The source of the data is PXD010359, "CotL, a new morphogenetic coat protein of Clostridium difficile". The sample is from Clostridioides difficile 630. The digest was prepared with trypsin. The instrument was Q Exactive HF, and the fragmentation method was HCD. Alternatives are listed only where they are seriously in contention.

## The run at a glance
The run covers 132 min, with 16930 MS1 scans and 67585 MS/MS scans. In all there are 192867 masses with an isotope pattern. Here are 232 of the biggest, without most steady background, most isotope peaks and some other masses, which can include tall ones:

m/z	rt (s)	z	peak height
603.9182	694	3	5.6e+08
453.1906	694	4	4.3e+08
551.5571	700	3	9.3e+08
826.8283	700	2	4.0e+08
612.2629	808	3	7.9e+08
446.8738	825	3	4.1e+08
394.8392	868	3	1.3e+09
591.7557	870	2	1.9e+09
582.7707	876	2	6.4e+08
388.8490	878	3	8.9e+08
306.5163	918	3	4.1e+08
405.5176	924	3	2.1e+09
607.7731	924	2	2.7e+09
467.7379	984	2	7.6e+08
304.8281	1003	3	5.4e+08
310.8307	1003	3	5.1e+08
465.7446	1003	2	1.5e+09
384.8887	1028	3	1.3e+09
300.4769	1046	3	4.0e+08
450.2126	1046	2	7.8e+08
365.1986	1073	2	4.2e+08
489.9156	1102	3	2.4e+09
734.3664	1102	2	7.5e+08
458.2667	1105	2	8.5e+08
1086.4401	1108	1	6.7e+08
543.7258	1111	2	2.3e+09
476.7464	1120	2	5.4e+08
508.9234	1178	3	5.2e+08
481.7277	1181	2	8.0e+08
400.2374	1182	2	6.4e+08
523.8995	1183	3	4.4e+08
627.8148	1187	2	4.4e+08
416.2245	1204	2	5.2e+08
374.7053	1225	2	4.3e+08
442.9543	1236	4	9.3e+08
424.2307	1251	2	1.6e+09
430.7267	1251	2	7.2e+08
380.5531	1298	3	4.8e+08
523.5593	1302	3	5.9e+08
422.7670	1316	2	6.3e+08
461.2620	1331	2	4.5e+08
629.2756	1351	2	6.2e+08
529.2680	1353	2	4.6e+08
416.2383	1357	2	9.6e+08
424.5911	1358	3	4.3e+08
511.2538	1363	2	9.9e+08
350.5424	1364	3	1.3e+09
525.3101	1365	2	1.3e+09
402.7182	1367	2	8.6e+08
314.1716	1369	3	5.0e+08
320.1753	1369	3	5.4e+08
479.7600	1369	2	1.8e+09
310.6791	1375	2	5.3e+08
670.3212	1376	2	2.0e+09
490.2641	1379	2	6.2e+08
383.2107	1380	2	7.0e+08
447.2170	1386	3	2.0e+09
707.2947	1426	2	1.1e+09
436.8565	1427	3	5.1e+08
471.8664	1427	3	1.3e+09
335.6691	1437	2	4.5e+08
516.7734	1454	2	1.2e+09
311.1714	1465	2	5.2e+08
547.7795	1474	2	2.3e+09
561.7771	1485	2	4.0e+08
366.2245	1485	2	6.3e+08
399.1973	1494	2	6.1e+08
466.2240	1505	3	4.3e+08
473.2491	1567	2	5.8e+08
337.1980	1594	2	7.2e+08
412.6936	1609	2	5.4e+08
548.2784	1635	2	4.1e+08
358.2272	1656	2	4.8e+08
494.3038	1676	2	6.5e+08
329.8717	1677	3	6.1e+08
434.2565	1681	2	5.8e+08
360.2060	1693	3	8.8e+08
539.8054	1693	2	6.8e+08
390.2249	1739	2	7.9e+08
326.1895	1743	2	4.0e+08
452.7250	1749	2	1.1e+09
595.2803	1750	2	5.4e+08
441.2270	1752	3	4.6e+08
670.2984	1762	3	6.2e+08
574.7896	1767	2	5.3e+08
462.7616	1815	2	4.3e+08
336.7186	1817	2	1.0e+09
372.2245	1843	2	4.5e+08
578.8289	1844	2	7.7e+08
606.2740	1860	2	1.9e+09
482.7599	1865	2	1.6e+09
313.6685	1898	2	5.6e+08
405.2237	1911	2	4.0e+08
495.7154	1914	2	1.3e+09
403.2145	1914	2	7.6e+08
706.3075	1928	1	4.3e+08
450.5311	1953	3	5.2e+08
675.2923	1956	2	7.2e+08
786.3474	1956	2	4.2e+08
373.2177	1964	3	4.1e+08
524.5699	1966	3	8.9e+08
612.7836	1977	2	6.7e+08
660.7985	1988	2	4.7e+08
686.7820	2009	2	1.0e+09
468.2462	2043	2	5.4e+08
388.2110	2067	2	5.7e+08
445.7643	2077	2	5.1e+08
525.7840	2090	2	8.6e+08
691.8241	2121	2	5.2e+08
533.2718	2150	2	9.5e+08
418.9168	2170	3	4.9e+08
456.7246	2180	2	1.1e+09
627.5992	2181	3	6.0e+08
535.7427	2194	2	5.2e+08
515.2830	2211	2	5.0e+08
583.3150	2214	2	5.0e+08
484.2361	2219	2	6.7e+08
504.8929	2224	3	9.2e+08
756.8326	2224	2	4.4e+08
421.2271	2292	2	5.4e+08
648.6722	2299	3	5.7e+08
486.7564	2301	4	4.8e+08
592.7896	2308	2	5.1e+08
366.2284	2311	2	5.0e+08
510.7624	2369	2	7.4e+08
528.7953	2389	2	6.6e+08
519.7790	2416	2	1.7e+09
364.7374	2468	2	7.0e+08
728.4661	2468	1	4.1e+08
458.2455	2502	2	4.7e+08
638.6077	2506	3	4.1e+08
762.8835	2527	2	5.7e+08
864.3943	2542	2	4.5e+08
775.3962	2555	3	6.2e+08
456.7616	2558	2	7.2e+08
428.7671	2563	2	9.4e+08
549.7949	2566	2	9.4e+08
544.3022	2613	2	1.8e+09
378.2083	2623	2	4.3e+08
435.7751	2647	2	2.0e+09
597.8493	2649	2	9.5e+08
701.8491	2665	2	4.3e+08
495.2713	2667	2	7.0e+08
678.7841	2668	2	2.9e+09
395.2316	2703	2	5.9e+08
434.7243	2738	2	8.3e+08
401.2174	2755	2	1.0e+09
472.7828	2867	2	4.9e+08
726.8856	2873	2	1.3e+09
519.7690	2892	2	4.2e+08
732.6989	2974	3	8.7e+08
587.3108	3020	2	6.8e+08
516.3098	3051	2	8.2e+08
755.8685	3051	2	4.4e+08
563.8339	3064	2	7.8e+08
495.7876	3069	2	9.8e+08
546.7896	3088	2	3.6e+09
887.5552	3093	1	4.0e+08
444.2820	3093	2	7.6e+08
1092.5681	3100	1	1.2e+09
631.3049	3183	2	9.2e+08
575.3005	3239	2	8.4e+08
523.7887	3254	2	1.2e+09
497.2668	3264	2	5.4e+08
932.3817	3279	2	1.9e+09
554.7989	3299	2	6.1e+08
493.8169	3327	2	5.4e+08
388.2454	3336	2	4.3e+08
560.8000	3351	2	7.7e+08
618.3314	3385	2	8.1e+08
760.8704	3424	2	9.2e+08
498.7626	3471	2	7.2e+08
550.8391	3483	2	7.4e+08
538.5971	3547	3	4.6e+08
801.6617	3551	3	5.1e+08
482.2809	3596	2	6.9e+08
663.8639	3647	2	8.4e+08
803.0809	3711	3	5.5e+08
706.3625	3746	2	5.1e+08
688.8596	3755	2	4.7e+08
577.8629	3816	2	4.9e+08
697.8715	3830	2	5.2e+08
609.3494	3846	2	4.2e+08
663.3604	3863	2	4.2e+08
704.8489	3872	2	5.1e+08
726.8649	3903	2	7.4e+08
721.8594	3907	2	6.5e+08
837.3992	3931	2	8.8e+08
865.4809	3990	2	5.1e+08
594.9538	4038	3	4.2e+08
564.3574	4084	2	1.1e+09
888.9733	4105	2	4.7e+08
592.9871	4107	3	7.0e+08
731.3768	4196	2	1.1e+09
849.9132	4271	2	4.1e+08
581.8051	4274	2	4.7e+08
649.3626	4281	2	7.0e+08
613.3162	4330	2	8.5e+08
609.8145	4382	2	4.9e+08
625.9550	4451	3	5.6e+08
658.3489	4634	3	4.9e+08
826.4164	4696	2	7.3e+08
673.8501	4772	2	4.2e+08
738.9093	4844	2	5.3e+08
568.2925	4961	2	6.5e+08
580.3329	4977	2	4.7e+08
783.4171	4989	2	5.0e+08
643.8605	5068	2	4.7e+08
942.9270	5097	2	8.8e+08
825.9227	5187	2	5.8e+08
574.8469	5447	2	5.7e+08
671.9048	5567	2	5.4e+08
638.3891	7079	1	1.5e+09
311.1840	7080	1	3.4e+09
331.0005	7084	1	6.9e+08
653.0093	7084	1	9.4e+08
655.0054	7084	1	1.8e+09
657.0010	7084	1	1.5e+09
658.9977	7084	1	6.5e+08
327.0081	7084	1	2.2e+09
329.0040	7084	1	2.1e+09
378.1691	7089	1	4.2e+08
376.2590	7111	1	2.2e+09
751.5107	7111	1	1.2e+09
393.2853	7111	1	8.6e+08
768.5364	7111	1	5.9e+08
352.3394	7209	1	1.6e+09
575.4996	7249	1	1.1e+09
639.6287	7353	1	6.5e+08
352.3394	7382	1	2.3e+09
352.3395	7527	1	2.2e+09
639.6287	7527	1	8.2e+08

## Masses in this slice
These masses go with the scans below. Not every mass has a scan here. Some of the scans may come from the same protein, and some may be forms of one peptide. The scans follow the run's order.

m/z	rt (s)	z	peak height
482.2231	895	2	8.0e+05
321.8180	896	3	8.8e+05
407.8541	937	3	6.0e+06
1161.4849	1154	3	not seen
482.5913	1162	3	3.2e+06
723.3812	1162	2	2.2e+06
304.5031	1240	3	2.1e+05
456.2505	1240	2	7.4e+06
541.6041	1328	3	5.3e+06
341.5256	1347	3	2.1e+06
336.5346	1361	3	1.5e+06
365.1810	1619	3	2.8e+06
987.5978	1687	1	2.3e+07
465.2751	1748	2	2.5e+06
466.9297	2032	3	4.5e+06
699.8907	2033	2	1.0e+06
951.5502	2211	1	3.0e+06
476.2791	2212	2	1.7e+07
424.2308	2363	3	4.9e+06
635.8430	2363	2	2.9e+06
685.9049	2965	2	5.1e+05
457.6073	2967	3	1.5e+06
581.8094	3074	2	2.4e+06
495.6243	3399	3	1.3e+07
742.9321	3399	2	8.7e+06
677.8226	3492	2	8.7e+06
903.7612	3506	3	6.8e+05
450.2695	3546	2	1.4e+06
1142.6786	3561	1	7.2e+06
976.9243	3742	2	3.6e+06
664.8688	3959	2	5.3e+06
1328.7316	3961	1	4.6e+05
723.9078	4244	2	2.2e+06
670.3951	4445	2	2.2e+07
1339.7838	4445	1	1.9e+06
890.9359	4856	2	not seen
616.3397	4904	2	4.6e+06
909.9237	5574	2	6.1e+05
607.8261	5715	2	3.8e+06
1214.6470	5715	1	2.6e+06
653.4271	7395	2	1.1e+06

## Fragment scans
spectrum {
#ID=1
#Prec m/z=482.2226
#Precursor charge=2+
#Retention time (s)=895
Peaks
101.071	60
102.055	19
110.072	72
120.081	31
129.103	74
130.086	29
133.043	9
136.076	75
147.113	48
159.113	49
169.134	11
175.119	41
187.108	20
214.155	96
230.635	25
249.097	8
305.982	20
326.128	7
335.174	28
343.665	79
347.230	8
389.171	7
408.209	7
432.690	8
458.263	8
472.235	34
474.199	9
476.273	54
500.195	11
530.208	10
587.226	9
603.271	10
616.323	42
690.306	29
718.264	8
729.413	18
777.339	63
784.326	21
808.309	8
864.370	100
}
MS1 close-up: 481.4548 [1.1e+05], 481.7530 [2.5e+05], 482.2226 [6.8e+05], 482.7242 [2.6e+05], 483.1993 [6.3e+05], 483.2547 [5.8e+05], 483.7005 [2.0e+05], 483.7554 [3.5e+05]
Suggested sequence: VSSSMHGMK
Match probability: 99%
Peak labels:
110.072	imm H
129.103	y1-H2O
130.086	y1-NH3
147.113	y1
159.113	a2
187.108	b2
326.128	internal-MHG
335.174	y3
389.171	y7++
432.690	y8++
472.235	y4
474.199	b5-H2O
603.271	y5
690.306	y6
777.339	y7
864.370	y8

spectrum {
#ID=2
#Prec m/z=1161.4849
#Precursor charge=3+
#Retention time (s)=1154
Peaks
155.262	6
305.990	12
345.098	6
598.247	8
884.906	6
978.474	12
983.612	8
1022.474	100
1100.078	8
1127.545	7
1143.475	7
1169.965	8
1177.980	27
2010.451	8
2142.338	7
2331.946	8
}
Suggested sequence: unknown

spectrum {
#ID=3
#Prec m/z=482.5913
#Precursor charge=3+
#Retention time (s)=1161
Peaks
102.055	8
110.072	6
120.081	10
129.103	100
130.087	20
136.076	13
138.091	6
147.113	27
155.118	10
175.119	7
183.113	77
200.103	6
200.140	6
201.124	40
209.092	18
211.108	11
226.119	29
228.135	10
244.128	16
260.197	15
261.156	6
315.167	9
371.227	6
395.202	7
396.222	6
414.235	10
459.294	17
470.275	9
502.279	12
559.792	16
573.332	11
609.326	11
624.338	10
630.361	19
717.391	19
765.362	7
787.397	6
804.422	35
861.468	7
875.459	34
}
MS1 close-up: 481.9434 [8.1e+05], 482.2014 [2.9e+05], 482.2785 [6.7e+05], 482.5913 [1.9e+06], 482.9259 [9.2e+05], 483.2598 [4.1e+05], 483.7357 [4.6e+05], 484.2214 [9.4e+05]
Suggested sequence: EVVDKASSGNAQIK
Match probability: 99%
Peak labels:
102.055	a1
129.103	y1-H2O
130.087	y1-NH3
147.113	y1
200.103	internal-AQ
200.140	internal-KA
201.124	a2
211.108	b2-H2O
244.128	internal-DK
260.197	y2
315.167	internal-DKA
371.227	y3-NH3
414.235	internal-VDKA
459.294	y4
502.279	y10++
559.792	y11++
573.332	y5
609.326	y12++
624.338	b6-H2O
630.361	y6
717.391	y7
787.397	y8-NH3
804.422	y8
875.459	y9

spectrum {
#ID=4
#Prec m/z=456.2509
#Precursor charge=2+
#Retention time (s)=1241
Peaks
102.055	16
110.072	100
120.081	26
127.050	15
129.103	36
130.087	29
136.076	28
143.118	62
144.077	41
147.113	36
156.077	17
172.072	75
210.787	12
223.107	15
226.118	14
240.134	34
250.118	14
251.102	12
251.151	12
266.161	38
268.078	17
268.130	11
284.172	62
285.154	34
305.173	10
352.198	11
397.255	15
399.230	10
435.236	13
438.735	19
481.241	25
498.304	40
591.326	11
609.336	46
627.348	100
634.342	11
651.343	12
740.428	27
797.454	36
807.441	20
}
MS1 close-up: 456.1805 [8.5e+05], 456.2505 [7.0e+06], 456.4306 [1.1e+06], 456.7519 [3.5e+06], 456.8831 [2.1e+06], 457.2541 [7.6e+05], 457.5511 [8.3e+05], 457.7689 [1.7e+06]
Suggested sequence: NGLETLHK
Match probability: 99%
Peak labels:
102.055	imm E
110.072	imm H
129.103	y1-H2O
130.087	y1-NH3
144.077	a2
147.113	y1
172.072	b2
251.151	internal-LH
266.161	y2-H2O
268.130	b3-NH3
284.172	y2
285.154	b3
305.173	y5-H2O++
352.198	internal-TLH
397.255	y3
399.230	y7++
481.241	internal-ETLH
498.304	y4
609.336	y5-H2O
627.348	y5
740.428	y6
797.454	y7

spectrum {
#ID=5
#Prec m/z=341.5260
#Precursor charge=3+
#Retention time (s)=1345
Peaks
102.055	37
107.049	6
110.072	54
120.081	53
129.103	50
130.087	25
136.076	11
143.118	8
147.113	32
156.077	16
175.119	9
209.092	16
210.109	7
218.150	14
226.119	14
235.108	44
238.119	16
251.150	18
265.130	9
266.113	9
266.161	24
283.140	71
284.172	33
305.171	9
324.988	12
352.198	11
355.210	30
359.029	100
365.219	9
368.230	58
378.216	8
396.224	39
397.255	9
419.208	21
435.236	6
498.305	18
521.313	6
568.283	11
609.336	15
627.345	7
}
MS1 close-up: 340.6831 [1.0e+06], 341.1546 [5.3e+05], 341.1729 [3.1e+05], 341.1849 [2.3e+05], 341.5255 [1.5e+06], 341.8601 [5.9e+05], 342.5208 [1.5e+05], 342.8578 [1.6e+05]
Compared with scan 4, the neutral mass is about 111.07 Da heavier. Recurring here: scan 4's y1, y2, y3, y4 and y5. Moved by the same mass: that scan's b2 to 283.140 (b3 here), b3 to 396.224 (b4 here).
Suggested sequence: KN[Ammonia-loss]GLETLHK
Match probability: 70%
Peak labels:
102.055	imm E
110.072	imm H
129.103	y1-H2O
130.087	y1-NH3
147.113	y1
209.092	b2-NH3
226.119	b2
265.130	b3-H2O
266.113	b3-NH3
266.161	y2-H2O
283.140	b3
284.172	y2
305.171	y5-H2O++
352.198	internal-TLH
368.230	a4
378.216	b4-H2O
396.224	b4
397.255	y3
498.305	y4
609.336	y5-H2O
627.345	y5

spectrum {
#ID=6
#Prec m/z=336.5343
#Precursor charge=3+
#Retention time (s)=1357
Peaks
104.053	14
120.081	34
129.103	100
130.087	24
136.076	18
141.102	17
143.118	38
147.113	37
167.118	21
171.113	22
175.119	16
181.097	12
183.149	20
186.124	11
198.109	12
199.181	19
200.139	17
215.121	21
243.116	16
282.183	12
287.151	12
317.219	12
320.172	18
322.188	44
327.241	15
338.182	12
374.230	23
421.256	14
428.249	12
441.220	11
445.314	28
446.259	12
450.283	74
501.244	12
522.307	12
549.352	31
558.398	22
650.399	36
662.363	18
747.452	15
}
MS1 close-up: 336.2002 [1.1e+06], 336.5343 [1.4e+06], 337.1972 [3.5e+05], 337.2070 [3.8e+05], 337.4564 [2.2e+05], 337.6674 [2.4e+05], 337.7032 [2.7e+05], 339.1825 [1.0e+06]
Suggested sequence: KMPTVFRK picked at isotope +1
Match probability: 99%
Peak labels:
104.053	imm M
120.081	imm F
129.103	y1-H2O
130.087	y1-NH3
147.113	y1
243.116	b2-NH3
374.230	y6++
441.220	b4-NH3
450.283	y3
549.352	y4
650.399	y5
747.452	y6

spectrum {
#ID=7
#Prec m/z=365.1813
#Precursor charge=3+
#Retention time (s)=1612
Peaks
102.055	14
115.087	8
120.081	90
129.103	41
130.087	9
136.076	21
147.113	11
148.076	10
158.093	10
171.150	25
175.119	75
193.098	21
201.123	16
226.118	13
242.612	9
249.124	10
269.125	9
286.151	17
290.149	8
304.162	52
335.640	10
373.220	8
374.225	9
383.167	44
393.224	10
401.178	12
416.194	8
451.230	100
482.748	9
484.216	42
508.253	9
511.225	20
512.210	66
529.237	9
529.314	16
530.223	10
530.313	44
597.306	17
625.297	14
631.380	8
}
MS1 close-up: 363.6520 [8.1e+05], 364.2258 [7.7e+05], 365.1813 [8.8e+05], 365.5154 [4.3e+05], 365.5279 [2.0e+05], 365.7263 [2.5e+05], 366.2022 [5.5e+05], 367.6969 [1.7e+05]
Suggested sequence: EDREIFER
Match probability: 99%
Peak labels:
102.055	a1
120.081	imm F
158.093	y1-NH3
175.119	y1
226.118	y3++
286.151	y2-H2O
304.162	y2
383.167	b3-H2O
401.178	b3
451.230	y3
482.748	y7++
512.210	b4-H2O
530.223	b4
625.297	b5-H2O

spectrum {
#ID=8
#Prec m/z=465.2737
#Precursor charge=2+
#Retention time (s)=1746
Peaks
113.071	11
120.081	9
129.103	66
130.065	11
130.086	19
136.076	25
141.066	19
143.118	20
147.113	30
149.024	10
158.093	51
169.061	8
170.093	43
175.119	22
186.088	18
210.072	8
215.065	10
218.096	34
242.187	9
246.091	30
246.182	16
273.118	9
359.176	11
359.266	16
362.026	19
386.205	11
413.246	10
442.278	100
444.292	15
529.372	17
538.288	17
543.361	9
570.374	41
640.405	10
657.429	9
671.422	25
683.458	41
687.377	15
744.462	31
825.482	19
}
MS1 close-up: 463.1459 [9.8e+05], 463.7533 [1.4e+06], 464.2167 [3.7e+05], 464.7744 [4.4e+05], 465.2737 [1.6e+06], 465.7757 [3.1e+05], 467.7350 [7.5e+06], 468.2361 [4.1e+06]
Suggested sequence: NASQGIIVK
Match probability: 99%
Peak labels:
129.103	y1-H2O
130.086	y1-NH3
147.113	y1
158.093	a2
169.061	b2-NH3
186.088	b2
246.182	y2
273.118	b3
359.266	y3
386.205	internal-SQGI
529.372	y5
640.405	y6-NH3
657.429	y6
744.462	y7

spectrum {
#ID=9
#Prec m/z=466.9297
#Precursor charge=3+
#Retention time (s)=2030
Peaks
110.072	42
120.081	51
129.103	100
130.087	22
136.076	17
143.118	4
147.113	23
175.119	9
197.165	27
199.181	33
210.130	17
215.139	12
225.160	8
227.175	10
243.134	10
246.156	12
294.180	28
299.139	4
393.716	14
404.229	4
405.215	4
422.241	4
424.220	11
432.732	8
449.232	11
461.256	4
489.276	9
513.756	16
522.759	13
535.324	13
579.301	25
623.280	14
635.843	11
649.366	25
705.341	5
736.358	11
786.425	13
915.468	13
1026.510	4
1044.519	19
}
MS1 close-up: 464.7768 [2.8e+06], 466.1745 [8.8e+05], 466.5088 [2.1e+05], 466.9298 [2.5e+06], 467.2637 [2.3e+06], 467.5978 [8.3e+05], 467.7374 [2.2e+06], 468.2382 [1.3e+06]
Suggested sequence: KIIEEHNLQFK
Match probability: 99%
Peak labels:
110.072	imm H
120.081	imm F
129.103	y1-H2O
130.087	y1-NH3
147.113	y1
199.181	internal-II-CO
215.139	internal-IE-CO
225.160	b2-NH3
227.175	internal-II
243.134	internal-IE
294.180	y2
393.716	y6++
404.229	y3-H2O
405.215	y3-NH3
422.241	y3
424.220	b7-NH3++
432.732	b7++
449.232	y7-H2O++
461.256	parent-NH3+++
489.276	b8++
513.756	y8-H2O++
522.759	y8++
535.324	y4
579.301	y9++
635.843	y10++
649.366	y5
786.425	y6
915.468	y7
1026.510	y8-H2O
1044.519	y8

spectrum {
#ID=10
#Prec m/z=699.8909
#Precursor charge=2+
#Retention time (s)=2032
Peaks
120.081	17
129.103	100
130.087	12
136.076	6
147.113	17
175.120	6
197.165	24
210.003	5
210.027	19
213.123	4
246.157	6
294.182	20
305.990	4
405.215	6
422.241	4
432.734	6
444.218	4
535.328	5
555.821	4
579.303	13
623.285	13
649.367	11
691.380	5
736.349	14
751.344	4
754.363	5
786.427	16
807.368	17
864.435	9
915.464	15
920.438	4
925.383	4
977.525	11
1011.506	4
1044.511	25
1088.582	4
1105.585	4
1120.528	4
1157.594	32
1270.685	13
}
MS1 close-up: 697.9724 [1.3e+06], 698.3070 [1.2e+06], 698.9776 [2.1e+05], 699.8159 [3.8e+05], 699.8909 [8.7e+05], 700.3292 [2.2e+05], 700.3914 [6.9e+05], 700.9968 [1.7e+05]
Same neutral mass as scan 9, at another charge and at about the same time. Recurring here: scan 9's y2, y3, y4, y5, y6, y7, y8 and y9++.
Suggested sequence: KIIEEHNLQFK
Match probability: 99%
Peak labels:
120.081	imm F
129.103	y1-H2O
130.087	y1-NH3
147.113	y1
294.182	y2
405.215	y3-NH3
422.241	y3
432.734	b7++
535.328	y4
579.303	y9++
649.367	y5
691.380	parent-NH3++
786.427	y6
915.464	y7
1044.511	y8
1088.582	b9-NH3
1157.594	y9
1270.685	y10

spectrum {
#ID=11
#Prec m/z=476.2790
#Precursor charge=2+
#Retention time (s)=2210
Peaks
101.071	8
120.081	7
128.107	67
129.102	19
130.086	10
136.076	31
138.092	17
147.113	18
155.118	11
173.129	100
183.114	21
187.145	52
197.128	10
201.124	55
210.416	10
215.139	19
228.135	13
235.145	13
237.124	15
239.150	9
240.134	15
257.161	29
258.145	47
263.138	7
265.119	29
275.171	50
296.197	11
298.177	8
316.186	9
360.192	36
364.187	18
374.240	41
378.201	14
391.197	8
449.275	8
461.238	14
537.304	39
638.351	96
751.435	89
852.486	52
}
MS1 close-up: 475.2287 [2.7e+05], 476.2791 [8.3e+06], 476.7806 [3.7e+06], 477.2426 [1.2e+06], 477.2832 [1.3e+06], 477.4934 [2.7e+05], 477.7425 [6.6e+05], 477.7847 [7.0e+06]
Suggested sequence: VTITYVQK
Match probability: 99%
Peak labels:
101.071	imm Q
129.102	y1-H2O
130.086	y1-NH3
136.076	imm Y
147.113	y1
173.129	a2
183.114	b2-H2O
187.145	internal-TI-CO
197.128	internal-TI-H2O
201.124	b2
215.139	internal-TI
228.135	internal-VQ
235.145	internal-YV-CO
237.124	internal-TY-CO
257.161	y2-H2O
258.145	y2-NH3
263.138	internal-YV
265.119	internal-TY
275.171	y2
296.197	b3-H2O
298.177	internal-TIT-H2O
316.186	internal-TIT
360.192	internal-ITY-H2O
364.187	internal-TYV
374.240	y3
378.201	internal-ITY
391.197	internal-YVQ
537.304	y4
638.351	y5
751.435	y6
852.486	y7

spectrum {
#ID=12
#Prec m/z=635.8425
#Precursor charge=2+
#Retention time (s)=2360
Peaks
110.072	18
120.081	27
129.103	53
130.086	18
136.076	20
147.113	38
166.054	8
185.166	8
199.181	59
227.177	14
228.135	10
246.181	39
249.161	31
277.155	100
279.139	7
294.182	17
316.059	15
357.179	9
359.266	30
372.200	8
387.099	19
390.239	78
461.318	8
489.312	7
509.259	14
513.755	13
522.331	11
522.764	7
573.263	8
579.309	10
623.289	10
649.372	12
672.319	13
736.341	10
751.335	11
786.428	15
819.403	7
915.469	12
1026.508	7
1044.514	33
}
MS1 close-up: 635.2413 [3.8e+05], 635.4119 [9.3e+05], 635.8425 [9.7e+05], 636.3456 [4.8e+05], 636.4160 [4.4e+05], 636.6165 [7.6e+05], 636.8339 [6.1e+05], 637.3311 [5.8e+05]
Relative to scan 10, the neutral mass is about 128.10 Da lighter. Shared peaks include scan 10's y1, y2, y5, y6, y7, y8 and y9++.
Suggested sequence: IIEEHNLQFK
Match probability: 99%
Peak labels:
110.072	imm H
120.081	imm F
129.103	y1-H2O
130.086	y1-NH3
147.113	y1
199.181	a2
227.177	b2
228.135	internal-NL
277.155	y2-NH3
294.182	y2
513.755	y8-H2O++
522.764	y8++
579.309	y9++
649.372	y5
786.428	y6
915.469	y7
1026.508	y8-H2O
1044.514	y8

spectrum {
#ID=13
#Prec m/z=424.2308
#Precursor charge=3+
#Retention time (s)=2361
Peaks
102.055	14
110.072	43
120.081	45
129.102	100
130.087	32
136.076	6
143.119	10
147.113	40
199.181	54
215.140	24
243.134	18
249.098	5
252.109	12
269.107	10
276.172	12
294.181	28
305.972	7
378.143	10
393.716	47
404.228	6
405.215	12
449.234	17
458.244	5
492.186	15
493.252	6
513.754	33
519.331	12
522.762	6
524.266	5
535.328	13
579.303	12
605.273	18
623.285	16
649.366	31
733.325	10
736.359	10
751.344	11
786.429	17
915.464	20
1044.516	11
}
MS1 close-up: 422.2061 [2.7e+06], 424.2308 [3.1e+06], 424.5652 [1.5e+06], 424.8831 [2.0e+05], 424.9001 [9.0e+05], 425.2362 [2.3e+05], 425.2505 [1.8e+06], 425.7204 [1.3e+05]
Same neutral mass as scan 12, at another charge and at about the same time. Shared peaks include that scan's y1, y2, y5, y6, y7, y8, y8++ and y9++.
Suggested sequence: IIEEHNLQFK
Match probability: 99%
Peak labels:
102.055	imm E
110.072	imm H
120.081	imm F
129.102	y1-H2O
130.087	y1-NH3
147.113	y1
199.181	a2
215.140	internal-IE-CO
243.134	internal-IE
252.109	internal-HN
276.172	y2-H2O
294.181	y2
393.716	y6++
404.228	y3-H2O
405.215	y3-NH3
449.234	y7-H2O++
458.244	y7++
493.252	internal-HNLQ
513.754	y8-H2O++
522.762	y8++
535.328	y4
579.303	y9++
649.366	y5
736.359	b6
786.429	y6
915.464	y7
1044.516	y8

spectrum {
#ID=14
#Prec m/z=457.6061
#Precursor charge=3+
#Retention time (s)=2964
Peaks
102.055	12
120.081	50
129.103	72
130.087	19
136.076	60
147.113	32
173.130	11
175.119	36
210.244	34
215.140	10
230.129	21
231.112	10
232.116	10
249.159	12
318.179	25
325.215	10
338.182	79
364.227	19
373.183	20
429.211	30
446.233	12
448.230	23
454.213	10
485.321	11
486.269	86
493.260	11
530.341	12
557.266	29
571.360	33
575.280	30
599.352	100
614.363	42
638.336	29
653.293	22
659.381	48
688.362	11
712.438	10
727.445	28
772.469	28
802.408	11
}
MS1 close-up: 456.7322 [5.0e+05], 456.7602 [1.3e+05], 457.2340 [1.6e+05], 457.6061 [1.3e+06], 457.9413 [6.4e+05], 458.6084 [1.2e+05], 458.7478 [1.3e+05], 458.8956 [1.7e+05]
Suggested sequence: KLTIINIEQGNK
Match probability: 98%
Peak labels:
102.055	imm E
129.103	y1-H2O
130.087	y1-NH3
147.113	y1
318.179	y3
429.211	y4-NH3
446.233	y4
557.266	y5-H2O
575.280	y5
688.362	y6
802.408	y7

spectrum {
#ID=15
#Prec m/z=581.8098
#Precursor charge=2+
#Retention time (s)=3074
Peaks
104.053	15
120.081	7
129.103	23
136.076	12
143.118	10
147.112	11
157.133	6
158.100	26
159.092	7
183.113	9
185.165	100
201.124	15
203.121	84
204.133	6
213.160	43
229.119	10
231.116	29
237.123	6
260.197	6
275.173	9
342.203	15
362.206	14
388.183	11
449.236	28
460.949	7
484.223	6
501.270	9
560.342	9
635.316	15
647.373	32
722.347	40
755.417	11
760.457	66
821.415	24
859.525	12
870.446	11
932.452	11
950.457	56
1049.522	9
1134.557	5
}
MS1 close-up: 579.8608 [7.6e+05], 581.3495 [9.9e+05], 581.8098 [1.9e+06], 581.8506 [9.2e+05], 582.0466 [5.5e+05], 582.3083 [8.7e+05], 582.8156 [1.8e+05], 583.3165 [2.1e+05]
Suggested sequence: LVEVSWSSAGK
Match probability: 99%
Peak labels:
129.103	y1-H2O
147.112	y1
159.092	imm W
185.165	a2
201.124	internal-VE-CO
204.133	y2
213.160	b2
229.119	internal-VE
275.173	y3
342.203	b3
362.206	y4
449.236	y5
635.316	y6
722.347	y7
821.415	y8
932.452	y9-H2O
950.457	y9
1049.522	y10

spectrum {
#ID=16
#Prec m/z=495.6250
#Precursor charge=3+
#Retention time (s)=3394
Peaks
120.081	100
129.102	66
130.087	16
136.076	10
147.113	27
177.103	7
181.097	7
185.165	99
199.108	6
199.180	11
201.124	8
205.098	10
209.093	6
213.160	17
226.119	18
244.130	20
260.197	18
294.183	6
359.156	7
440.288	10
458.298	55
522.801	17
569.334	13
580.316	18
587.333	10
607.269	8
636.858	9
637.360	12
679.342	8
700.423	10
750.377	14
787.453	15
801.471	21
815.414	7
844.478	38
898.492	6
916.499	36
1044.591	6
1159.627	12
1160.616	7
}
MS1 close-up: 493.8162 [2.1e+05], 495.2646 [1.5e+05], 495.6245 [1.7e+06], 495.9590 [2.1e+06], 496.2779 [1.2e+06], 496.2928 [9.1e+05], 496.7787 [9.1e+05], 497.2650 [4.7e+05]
Suggested sequence: VIIDKDTLEPTLK
Match probability: 99%
Peak labels:
129.102	y1-H2O
130.087	y1-NH3
147.113	y1
181.097	internal-PT-H2O
185.165	a2
199.108	internal-PT
213.160	b2
244.130	internal-DK
260.197	y2
359.156	internal-DKD
440.288	y4-H2O
458.298	y4
522.801	y9++
569.334	y5-H2O
580.316	y10++
587.333	y5
636.858	y11++
637.360	y11++ isotope
700.423	y6
801.471	y7
898.492	y8-H2O
916.499	y8
1044.591	y9
1159.627	y10

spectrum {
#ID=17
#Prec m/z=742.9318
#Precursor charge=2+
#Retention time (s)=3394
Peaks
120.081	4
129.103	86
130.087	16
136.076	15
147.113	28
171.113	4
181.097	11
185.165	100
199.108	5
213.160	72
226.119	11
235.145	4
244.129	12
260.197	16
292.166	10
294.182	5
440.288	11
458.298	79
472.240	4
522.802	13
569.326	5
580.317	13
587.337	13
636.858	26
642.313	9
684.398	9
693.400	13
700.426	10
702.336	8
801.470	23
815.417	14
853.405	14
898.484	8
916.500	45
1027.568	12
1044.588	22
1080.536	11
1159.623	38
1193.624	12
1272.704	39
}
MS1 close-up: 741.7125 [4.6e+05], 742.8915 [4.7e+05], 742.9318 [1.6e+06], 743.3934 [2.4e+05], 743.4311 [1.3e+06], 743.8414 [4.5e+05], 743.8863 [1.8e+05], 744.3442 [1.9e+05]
Same neutral mass as scan 16, in a different charge state and at about the same time. Recurring here: scan 16's y6, y7, y8, y9, y9++, y10, y10++ and y11++.
Suggested sequence: VIIDKDTLEPTLK
Match probability: 99%
Peak labels:
129.103	y1-H2O
130.087	y1-NH3
147.113	y1
171.113	internal-PT-CO
181.097	internal-PT-H2O
185.165	a2
199.108	internal-PT
213.160	b2
244.129	internal-DK
260.197	y2
440.288	y4-H2O
458.298	y4
472.240	internal-IDKD
522.802	y9++
569.326	y5-H2O
580.317	y10++
587.337	y5
636.858	y11++
684.398	b6
693.400	y12++
700.426	y6
801.470	y7
898.484	y8-H2O
916.500	y8
1027.568	b9
1044.588	y9
1159.623	y10
1272.704	y11

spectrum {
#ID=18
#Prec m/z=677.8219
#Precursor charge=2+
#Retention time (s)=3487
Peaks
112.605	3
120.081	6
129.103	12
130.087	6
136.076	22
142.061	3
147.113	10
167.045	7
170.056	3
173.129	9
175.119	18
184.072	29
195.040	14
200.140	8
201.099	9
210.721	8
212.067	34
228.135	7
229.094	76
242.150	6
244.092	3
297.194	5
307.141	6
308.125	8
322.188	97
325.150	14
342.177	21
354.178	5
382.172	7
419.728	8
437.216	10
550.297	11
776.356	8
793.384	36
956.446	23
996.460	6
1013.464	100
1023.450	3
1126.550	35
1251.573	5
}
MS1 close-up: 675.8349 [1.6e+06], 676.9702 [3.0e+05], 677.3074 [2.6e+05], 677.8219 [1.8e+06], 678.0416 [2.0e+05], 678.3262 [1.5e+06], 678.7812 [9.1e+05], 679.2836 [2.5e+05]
Suggested sequence: NNLGYNEIDFR
Match probability: 99%
Peak labels:
120.081	imm F
136.076	imm Y
175.119	y1
200.140	internal-NL-CO
201.099	a2
212.067	b2-NH3
228.135	internal-NL
229.094	b2
244.092	internal-NE
322.188	y2
325.150	b3-NH3
342.177	b3
382.172	b4-NH3
437.216	y3
550.297	y4
776.356	y6-NH3
793.384	y6
956.446	y7
1013.464	y8
1126.550	y9

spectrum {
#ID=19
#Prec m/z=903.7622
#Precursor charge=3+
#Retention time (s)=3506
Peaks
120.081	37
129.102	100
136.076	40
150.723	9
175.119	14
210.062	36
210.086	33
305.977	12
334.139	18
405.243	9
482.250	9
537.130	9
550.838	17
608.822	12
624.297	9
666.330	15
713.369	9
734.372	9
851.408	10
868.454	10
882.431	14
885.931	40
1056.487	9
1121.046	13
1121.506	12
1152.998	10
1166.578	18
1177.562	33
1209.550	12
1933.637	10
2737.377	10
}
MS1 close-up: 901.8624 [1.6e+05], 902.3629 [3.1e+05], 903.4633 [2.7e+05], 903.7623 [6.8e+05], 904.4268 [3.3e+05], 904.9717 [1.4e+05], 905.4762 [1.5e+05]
Suggested sequence: KYIEM[Oxidation]EEPNLDDNISDVDRLER
Match probability: 90%
Peak labels:
136.076	imm Y
175.119	y1
405.243	b3
608.822	y10++
666.330	y11++
882.431	parent-CH4SO+++
885.931	y15++
1152.998	y19++
1177.562	y20-CH4SO++
1209.550	y20++

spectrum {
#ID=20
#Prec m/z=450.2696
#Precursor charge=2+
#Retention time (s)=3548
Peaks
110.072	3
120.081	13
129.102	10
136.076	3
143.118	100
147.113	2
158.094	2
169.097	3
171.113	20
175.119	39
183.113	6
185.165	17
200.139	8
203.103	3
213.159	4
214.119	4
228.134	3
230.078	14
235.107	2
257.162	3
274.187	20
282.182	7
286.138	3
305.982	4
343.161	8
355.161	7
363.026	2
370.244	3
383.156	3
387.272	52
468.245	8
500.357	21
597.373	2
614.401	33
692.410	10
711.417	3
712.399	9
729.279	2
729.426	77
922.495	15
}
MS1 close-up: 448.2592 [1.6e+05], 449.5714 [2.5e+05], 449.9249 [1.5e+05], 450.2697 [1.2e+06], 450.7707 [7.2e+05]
Suggested sequence: GLDNILVR
Match probability: 99%
Peak labels:
143.118	a2
158.094	y1-NH3
171.113	b2
175.119	y1
185.165	internal-LV-CO
200.139	internal-NI-CO
213.159	internal-LV
228.134	internal-NI
230.078	internal-DN
257.162	y2-NH3
274.187	y2
286.138	b3
343.161	internal-LDN
370.244	y3-NH3
383.156	b4-NH3
387.272	y3
500.357	y4
597.373	y5-NH3
614.401	y5
711.417	y6-H2O
712.399	y6-NH3
729.426	y6

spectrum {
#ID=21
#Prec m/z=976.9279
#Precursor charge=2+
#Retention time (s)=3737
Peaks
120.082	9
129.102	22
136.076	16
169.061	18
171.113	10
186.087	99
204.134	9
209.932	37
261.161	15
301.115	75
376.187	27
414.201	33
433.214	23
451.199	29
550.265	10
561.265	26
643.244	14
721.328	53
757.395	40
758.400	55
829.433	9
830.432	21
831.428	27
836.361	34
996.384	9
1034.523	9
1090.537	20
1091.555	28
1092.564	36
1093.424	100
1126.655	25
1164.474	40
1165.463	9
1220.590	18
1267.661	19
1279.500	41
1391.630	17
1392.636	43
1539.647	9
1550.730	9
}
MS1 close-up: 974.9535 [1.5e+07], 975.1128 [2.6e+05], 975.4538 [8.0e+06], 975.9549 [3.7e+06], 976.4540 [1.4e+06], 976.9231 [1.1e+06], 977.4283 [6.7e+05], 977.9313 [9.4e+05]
Suggested sequence: NADIFIDAPC[Carbamidomethyl]N[Deamidated]GNVSC[Carbamidomethyl]GK
Match probability: 98%
Peak labels:
120.082	imm F
129.102	y1-H2O
169.061	b2-NH3
186.087	b2
204.134	y2
261.161	internal-IF
301.115	b3
376.187	internal-DIF
414.201	b4
451.199	y4
550.265	y5
561.265	b5
721.328	y7
836.361	y8
996.384	y9
1093.424	y10
1164.474	y11
1279.500	y12
1539.647	y14

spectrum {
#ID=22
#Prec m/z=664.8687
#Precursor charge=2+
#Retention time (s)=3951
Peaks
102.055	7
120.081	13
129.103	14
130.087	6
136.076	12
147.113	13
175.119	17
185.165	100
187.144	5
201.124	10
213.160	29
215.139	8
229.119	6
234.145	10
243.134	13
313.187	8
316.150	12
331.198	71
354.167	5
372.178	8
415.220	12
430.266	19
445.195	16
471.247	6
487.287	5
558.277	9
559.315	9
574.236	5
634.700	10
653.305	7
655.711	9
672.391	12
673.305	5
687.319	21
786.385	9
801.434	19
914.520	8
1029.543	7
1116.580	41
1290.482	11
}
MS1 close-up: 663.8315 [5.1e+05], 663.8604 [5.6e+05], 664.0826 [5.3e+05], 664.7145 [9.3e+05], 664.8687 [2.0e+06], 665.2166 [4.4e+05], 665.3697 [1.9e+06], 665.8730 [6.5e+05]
Suggested sequence: VISDIEIEVPSK
Match probability: 99%
Peak labels:
102.055	imm E
129.103	y1-H2O
130.087	y1-NH3
147.113	y1
185.165	a2
201.124	internal-IS
213.160	b2
215.139	internal-IE-CO
229.119	internal-DI
234.145	y2
243.134	internal-IE
313.187	y3-H2O
316.150	internal-ISD
331.198	y3
354.167	internal-EIE-H2O
372.178	internal-EIE
415.220	b4
430.266	y4
445.195	internal-SDIE
471.247	internal-DIEI
672.391	y6
801.434	y7
914.520	y8
1029.543	y9
1116.580	y10

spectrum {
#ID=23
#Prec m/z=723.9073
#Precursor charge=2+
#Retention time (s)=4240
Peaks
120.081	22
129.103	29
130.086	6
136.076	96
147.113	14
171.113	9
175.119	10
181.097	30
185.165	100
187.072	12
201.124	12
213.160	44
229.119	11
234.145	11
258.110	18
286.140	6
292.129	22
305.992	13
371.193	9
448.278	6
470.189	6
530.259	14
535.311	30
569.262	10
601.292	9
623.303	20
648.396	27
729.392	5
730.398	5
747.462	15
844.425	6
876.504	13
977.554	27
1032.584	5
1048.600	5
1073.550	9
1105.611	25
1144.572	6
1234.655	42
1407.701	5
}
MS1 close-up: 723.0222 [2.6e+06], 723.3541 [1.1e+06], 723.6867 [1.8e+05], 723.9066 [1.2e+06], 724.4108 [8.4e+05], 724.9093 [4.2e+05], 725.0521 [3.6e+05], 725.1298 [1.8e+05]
Suggested sequence: IVEGATEVISTLSK
Match probability: 99%
Peak labels:
129.103	y1-H2O
130.086	y1-NH3
147.113	y1
185.165	a2
187.072	internal-EG
201.124	internal-IS
213.160	b2
229.119	internal-VE
234.145	y2
258.110	internal-EGA
286.140	internal-VEG
448.278	y4
535.311	y5
648.396	y6
747.462	y7
876.504	y8
977.554	y9
1048.600	y10
1105.611	y11
1234.655	y12

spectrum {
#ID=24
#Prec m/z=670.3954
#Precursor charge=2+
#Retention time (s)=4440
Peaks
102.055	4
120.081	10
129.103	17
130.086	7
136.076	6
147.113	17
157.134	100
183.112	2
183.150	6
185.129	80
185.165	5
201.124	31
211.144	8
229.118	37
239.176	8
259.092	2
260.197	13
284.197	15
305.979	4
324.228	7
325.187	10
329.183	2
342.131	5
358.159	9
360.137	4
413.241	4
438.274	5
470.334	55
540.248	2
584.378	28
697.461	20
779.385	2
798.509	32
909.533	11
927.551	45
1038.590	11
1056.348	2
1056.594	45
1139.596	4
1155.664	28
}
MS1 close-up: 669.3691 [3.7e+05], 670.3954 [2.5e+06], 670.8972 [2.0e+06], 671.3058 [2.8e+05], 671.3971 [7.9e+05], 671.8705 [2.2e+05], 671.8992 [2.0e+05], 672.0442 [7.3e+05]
Suggested sequence: AIVEETINPLLK
Match probability: 99%
Peak labels:
102.055	imm E
129.103	y1-H2O
130.086	y1-NH3
147.113	y1
157.134	a2
183.150	internal-PL-CO
185.129	b2
201.124	internal-VE-CO
211.144	internal-PL
229.118	internal-VE
259.092	internal-EE
260.197	y2
284.197	b3
324.228	internal-PLL
325.187	internal-INP
329.183	internal-TIN
358.159	internal-VEE
413.241	b4
438.274	internal-INPL
470.334	y4
584.378	y5
697.461	y6
798.509	y7
909.533	y8-H2O
927.551	y8
1038.590	y9-H2O
1056.594	y9
1155.664	y10

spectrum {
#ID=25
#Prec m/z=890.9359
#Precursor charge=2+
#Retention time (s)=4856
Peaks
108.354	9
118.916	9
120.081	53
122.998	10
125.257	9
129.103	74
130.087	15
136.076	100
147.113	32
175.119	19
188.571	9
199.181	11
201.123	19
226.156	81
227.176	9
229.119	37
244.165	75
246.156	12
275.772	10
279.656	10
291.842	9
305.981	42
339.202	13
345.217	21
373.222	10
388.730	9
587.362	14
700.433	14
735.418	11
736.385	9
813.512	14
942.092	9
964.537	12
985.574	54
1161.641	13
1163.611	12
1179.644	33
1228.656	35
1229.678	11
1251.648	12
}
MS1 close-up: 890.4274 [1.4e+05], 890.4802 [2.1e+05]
Suggested sequence: EVYC[Carbamidomethyl]NEGDILLEVAR picked at isotope +1
Match probability: 99%
Peak labels:
136.076	imm Y
175.119	y1
201.123	a2
229.119	b2
246.156	y2
587.362	y5
700.433	y6
813.512	y7
985.574	y9
1228.656	y11

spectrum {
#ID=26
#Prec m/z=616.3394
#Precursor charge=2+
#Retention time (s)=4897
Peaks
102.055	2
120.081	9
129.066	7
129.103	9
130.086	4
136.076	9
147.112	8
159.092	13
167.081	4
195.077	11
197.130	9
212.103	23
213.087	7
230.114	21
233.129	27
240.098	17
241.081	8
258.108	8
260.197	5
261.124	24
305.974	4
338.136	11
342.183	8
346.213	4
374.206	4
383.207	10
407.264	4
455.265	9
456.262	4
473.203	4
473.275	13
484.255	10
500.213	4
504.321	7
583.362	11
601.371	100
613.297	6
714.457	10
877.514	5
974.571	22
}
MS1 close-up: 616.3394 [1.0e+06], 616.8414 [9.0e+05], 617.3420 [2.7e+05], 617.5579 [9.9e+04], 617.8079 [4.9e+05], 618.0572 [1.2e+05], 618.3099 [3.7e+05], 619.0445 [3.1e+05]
Suggested sequence: QEPYIPPFLK
Match probability: 99%
Peak labels:
102.055	imm E
120.081	imm F
129.103	y1-H2O
130.086	y1-NH3
136.076	imm Y
147.112	y1
230.114	a2
233.129	internal-PY-CO
240.098	b2-H2O
241.081	b2-NH3
258.108	b2
260.197	y2
261.124	internal-PY
338.136	b3-NH3
342.183	internal-PPF
374.206	internal-PYI
407.264	y3
455.265	internal-IPPF
500.213	b4-H2O
504.321	y4
601.371	y5
613.297	b5-H2O
714.457	y6
877.514	y7
974.571	y8

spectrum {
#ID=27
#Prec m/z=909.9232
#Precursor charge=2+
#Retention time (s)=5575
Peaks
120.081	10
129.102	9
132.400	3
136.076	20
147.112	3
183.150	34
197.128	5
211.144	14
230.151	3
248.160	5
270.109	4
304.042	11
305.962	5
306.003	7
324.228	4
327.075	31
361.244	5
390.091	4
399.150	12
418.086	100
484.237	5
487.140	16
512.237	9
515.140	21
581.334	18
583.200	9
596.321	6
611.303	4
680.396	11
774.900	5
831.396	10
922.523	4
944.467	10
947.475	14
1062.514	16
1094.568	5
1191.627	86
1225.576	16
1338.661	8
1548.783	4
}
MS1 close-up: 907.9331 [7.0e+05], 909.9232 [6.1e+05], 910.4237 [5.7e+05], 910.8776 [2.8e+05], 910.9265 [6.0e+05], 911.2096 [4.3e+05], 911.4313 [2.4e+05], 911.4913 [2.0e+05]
Suggested sequence: C[Pyro-carbamidomethyl]C[Carbamidomethyl]NPLPGDEIVGYITK
Match probability: 90%
Peak labels:
129.102	y1-H2O
136.076	imm Y
147.112	y1
183.150	internal-PL-CO
211.144	internal-PL
230.151	y2-H2O
248.160	y2
270.109	internal-PGD
304.042	b2
361.244	y3
390.091	a3
399.150	internal-PGDE
418.086	b3
487.140	a4
512.237	internal-PGDEI
515.140	b4
581.334	y5
596.321	y11++
611.303	internal-PGDEIV
680.396	y6
922.523	y8
1094.568	y10
1191.627	y11

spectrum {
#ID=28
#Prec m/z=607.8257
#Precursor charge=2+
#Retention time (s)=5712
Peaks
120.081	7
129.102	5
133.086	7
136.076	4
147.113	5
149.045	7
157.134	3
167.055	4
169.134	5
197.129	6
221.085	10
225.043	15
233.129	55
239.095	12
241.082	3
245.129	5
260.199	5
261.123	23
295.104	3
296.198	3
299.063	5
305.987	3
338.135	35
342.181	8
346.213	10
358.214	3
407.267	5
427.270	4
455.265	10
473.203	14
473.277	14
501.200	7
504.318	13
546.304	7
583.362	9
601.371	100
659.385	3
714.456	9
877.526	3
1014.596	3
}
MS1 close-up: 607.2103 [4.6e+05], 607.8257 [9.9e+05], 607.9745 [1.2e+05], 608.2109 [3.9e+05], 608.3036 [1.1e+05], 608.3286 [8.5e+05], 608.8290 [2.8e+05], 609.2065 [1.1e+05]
Relative to scan 26, the neutral mass is about 17.03 Da lighter. The peaks in common include scan 26's y1, y2, y3, y4, y5, y6 and y7. Shifted by that mass: scan 26's b2 to 241.082.
Suggested sequence: [Gln->pyro-Glu]-QEPYIPPFLK
Match probability: 99%
Peak labels:
120.081	imm F
129.102	y1-H2O
136.076	imm Y
147.113	y1
233.129	internal-PY-CO
241.082	b2
245.129	internal-PF
260.199	y2
261.123	internal-PY
338.135	b3
342.181	internal-PPF
358.214	internal-PFL
407.267	y3
455.265	internal-IPPF
473.203	a4
501.200	b4
504.318	y4
601.371	y5
714.456	y6
877.526	y7

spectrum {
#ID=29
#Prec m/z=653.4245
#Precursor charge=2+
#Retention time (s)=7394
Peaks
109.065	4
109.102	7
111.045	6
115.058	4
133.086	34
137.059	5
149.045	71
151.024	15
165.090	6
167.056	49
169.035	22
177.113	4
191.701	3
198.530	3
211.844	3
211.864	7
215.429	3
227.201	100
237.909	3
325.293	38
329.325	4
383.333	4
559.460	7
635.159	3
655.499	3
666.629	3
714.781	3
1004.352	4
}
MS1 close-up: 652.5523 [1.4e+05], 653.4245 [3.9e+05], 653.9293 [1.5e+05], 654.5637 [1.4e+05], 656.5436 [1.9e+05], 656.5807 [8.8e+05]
Suggested sequence: no confident match

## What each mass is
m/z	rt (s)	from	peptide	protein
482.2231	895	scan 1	VSSSMHGMK	Iron-sulfur protein (Q189S3)
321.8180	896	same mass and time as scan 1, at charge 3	VSSSMHGMK	Iron-sulfur protein (Q189S3)
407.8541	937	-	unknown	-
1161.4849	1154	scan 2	unknown	-
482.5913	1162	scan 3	EVVDKASSGNAQIK	Iron-sulfur protein (Q189S3)
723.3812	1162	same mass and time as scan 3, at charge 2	EVVDKASSGNAQIK	Iron-sulfur protein (Q189S3)
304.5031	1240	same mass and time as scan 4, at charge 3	NGLETLHK	Iron-sulfur protein (Q189S3)
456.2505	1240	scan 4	NGLETLHK	Iron-sulfur protein (Q189S3)
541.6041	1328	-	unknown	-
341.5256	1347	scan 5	KN[Ammonia-loss]GLETLHK (uncertain)	Iron-sulfur protein (Q189S3), if the peptide is right
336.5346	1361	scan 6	KMPTVFRK picked at isotope +1	Iron-sulfur protein (Q189S3)
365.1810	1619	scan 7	EDREIFER	Iron-sulfur protein (Q189S3)
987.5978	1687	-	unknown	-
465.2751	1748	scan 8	NASQGIIVK	relA
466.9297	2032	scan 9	KIIEEHNLQFK	Iron-sulfur protein (Q189S3)
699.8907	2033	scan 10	KIIEEHNLQFK	Iron-sulfur protein (Q189S3)
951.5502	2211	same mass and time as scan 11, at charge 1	VTITYVQK	Iron-sulfur protein (Q189S3)
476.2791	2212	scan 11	VTITYVQK	Iron-sulfur protein (Q189S3)
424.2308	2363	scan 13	IIEEHNLQFK	Iron-sulfur protein (Q189S3)
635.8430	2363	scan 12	IIEEHNLQFK	Iron-sulfur protein (Q189S3)
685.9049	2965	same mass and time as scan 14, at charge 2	KLTIINIEQGNK	Iron-sulfur protein (Q189S3)
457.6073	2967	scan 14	KLTIINIEQGNK	Iron-sulfur protein (Q189S3)
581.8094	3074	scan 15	LVEVSWSSAGK	relA
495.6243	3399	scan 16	VIIDKDTLEPTLK	Iron-sulfur protein (Q189S3)
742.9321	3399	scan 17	VIIDKDTLEPTLK	Iron-sulfur protein (Q189S3)
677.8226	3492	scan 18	NNLGYNEIDFR	Iron-sulfur protein (Q189S3)
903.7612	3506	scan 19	KYIEM[Oxidation]EEPNLDDNISDVDRLER	Iron-sulfur protein (Q189S3)
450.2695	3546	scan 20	GLDNILVR	relA
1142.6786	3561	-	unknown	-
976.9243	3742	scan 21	NADIFIDAPC[Carbamidomethyl]N[Deamidated]GNVSC[Carbamidomethyl]GK	Iron-sulfur protein (Q189S3)
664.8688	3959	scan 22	VISDIEIEVPSK	Iron-sulfur protein (Q189S3)
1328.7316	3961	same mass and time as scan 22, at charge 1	VISDIEIEVPSK	Iron-sulfur protein (Q189S3)
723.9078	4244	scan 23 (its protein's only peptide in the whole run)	IVEGATEVISTLSK	Nucleotidase (Q18D90) (rests on one peptide)
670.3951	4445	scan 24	AIVEETINPLLK	Iron-sulfur protein (Q189S3)
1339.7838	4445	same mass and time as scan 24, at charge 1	AIVEETINPLLK	Iron-sulfur protein (Q189S3)
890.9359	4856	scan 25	EVYC[Carbamidomethyl]NEGDILLEVAR picked at isotope +1	Iron-sulfur protein (Q189S3)
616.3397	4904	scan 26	QEPYIPPFLK	Iron-sulfur protein (Q189S3)
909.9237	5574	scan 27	C[Pyro-carbamidomethyl]C[Carbamidomethyl]NPLPGDEIVGYITK	relA
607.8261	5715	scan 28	[Gln->pyro-Glu]-QEPYIPPFLK	Iron-sulfur protein (Q189S3)
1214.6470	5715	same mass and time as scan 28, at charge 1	[Gln->pyro-Glu]-QEPYIPPFLK	Iron-sulfur protein (Q189S3)
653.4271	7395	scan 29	unknown	-

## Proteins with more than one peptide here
- Scans 1, 3, 4, 6, 7, 9, 10, 11, 12, 13, 14, 16, 17, 18, 19, 21, 22, 24, 25, 26 and 28: 17 peptides of Iron-sulfur protein (CD630_07300, Q189S3). These scans cover residues 12-44, 79-99, 107-114, 117-127, 133-154, 158-168, 174-181, 186-193, 196-207, 234-247, 263-282, 320-329 and 427-439 of its 642 residues. Scan 5 may belong here too.
- Scans 8, 15, 20 and 27: 4 peptides of GTP diphosphokinase (relA, Q183H8). These scans cover residues 585-601, 605-620 and 645-655 of its 735 residues.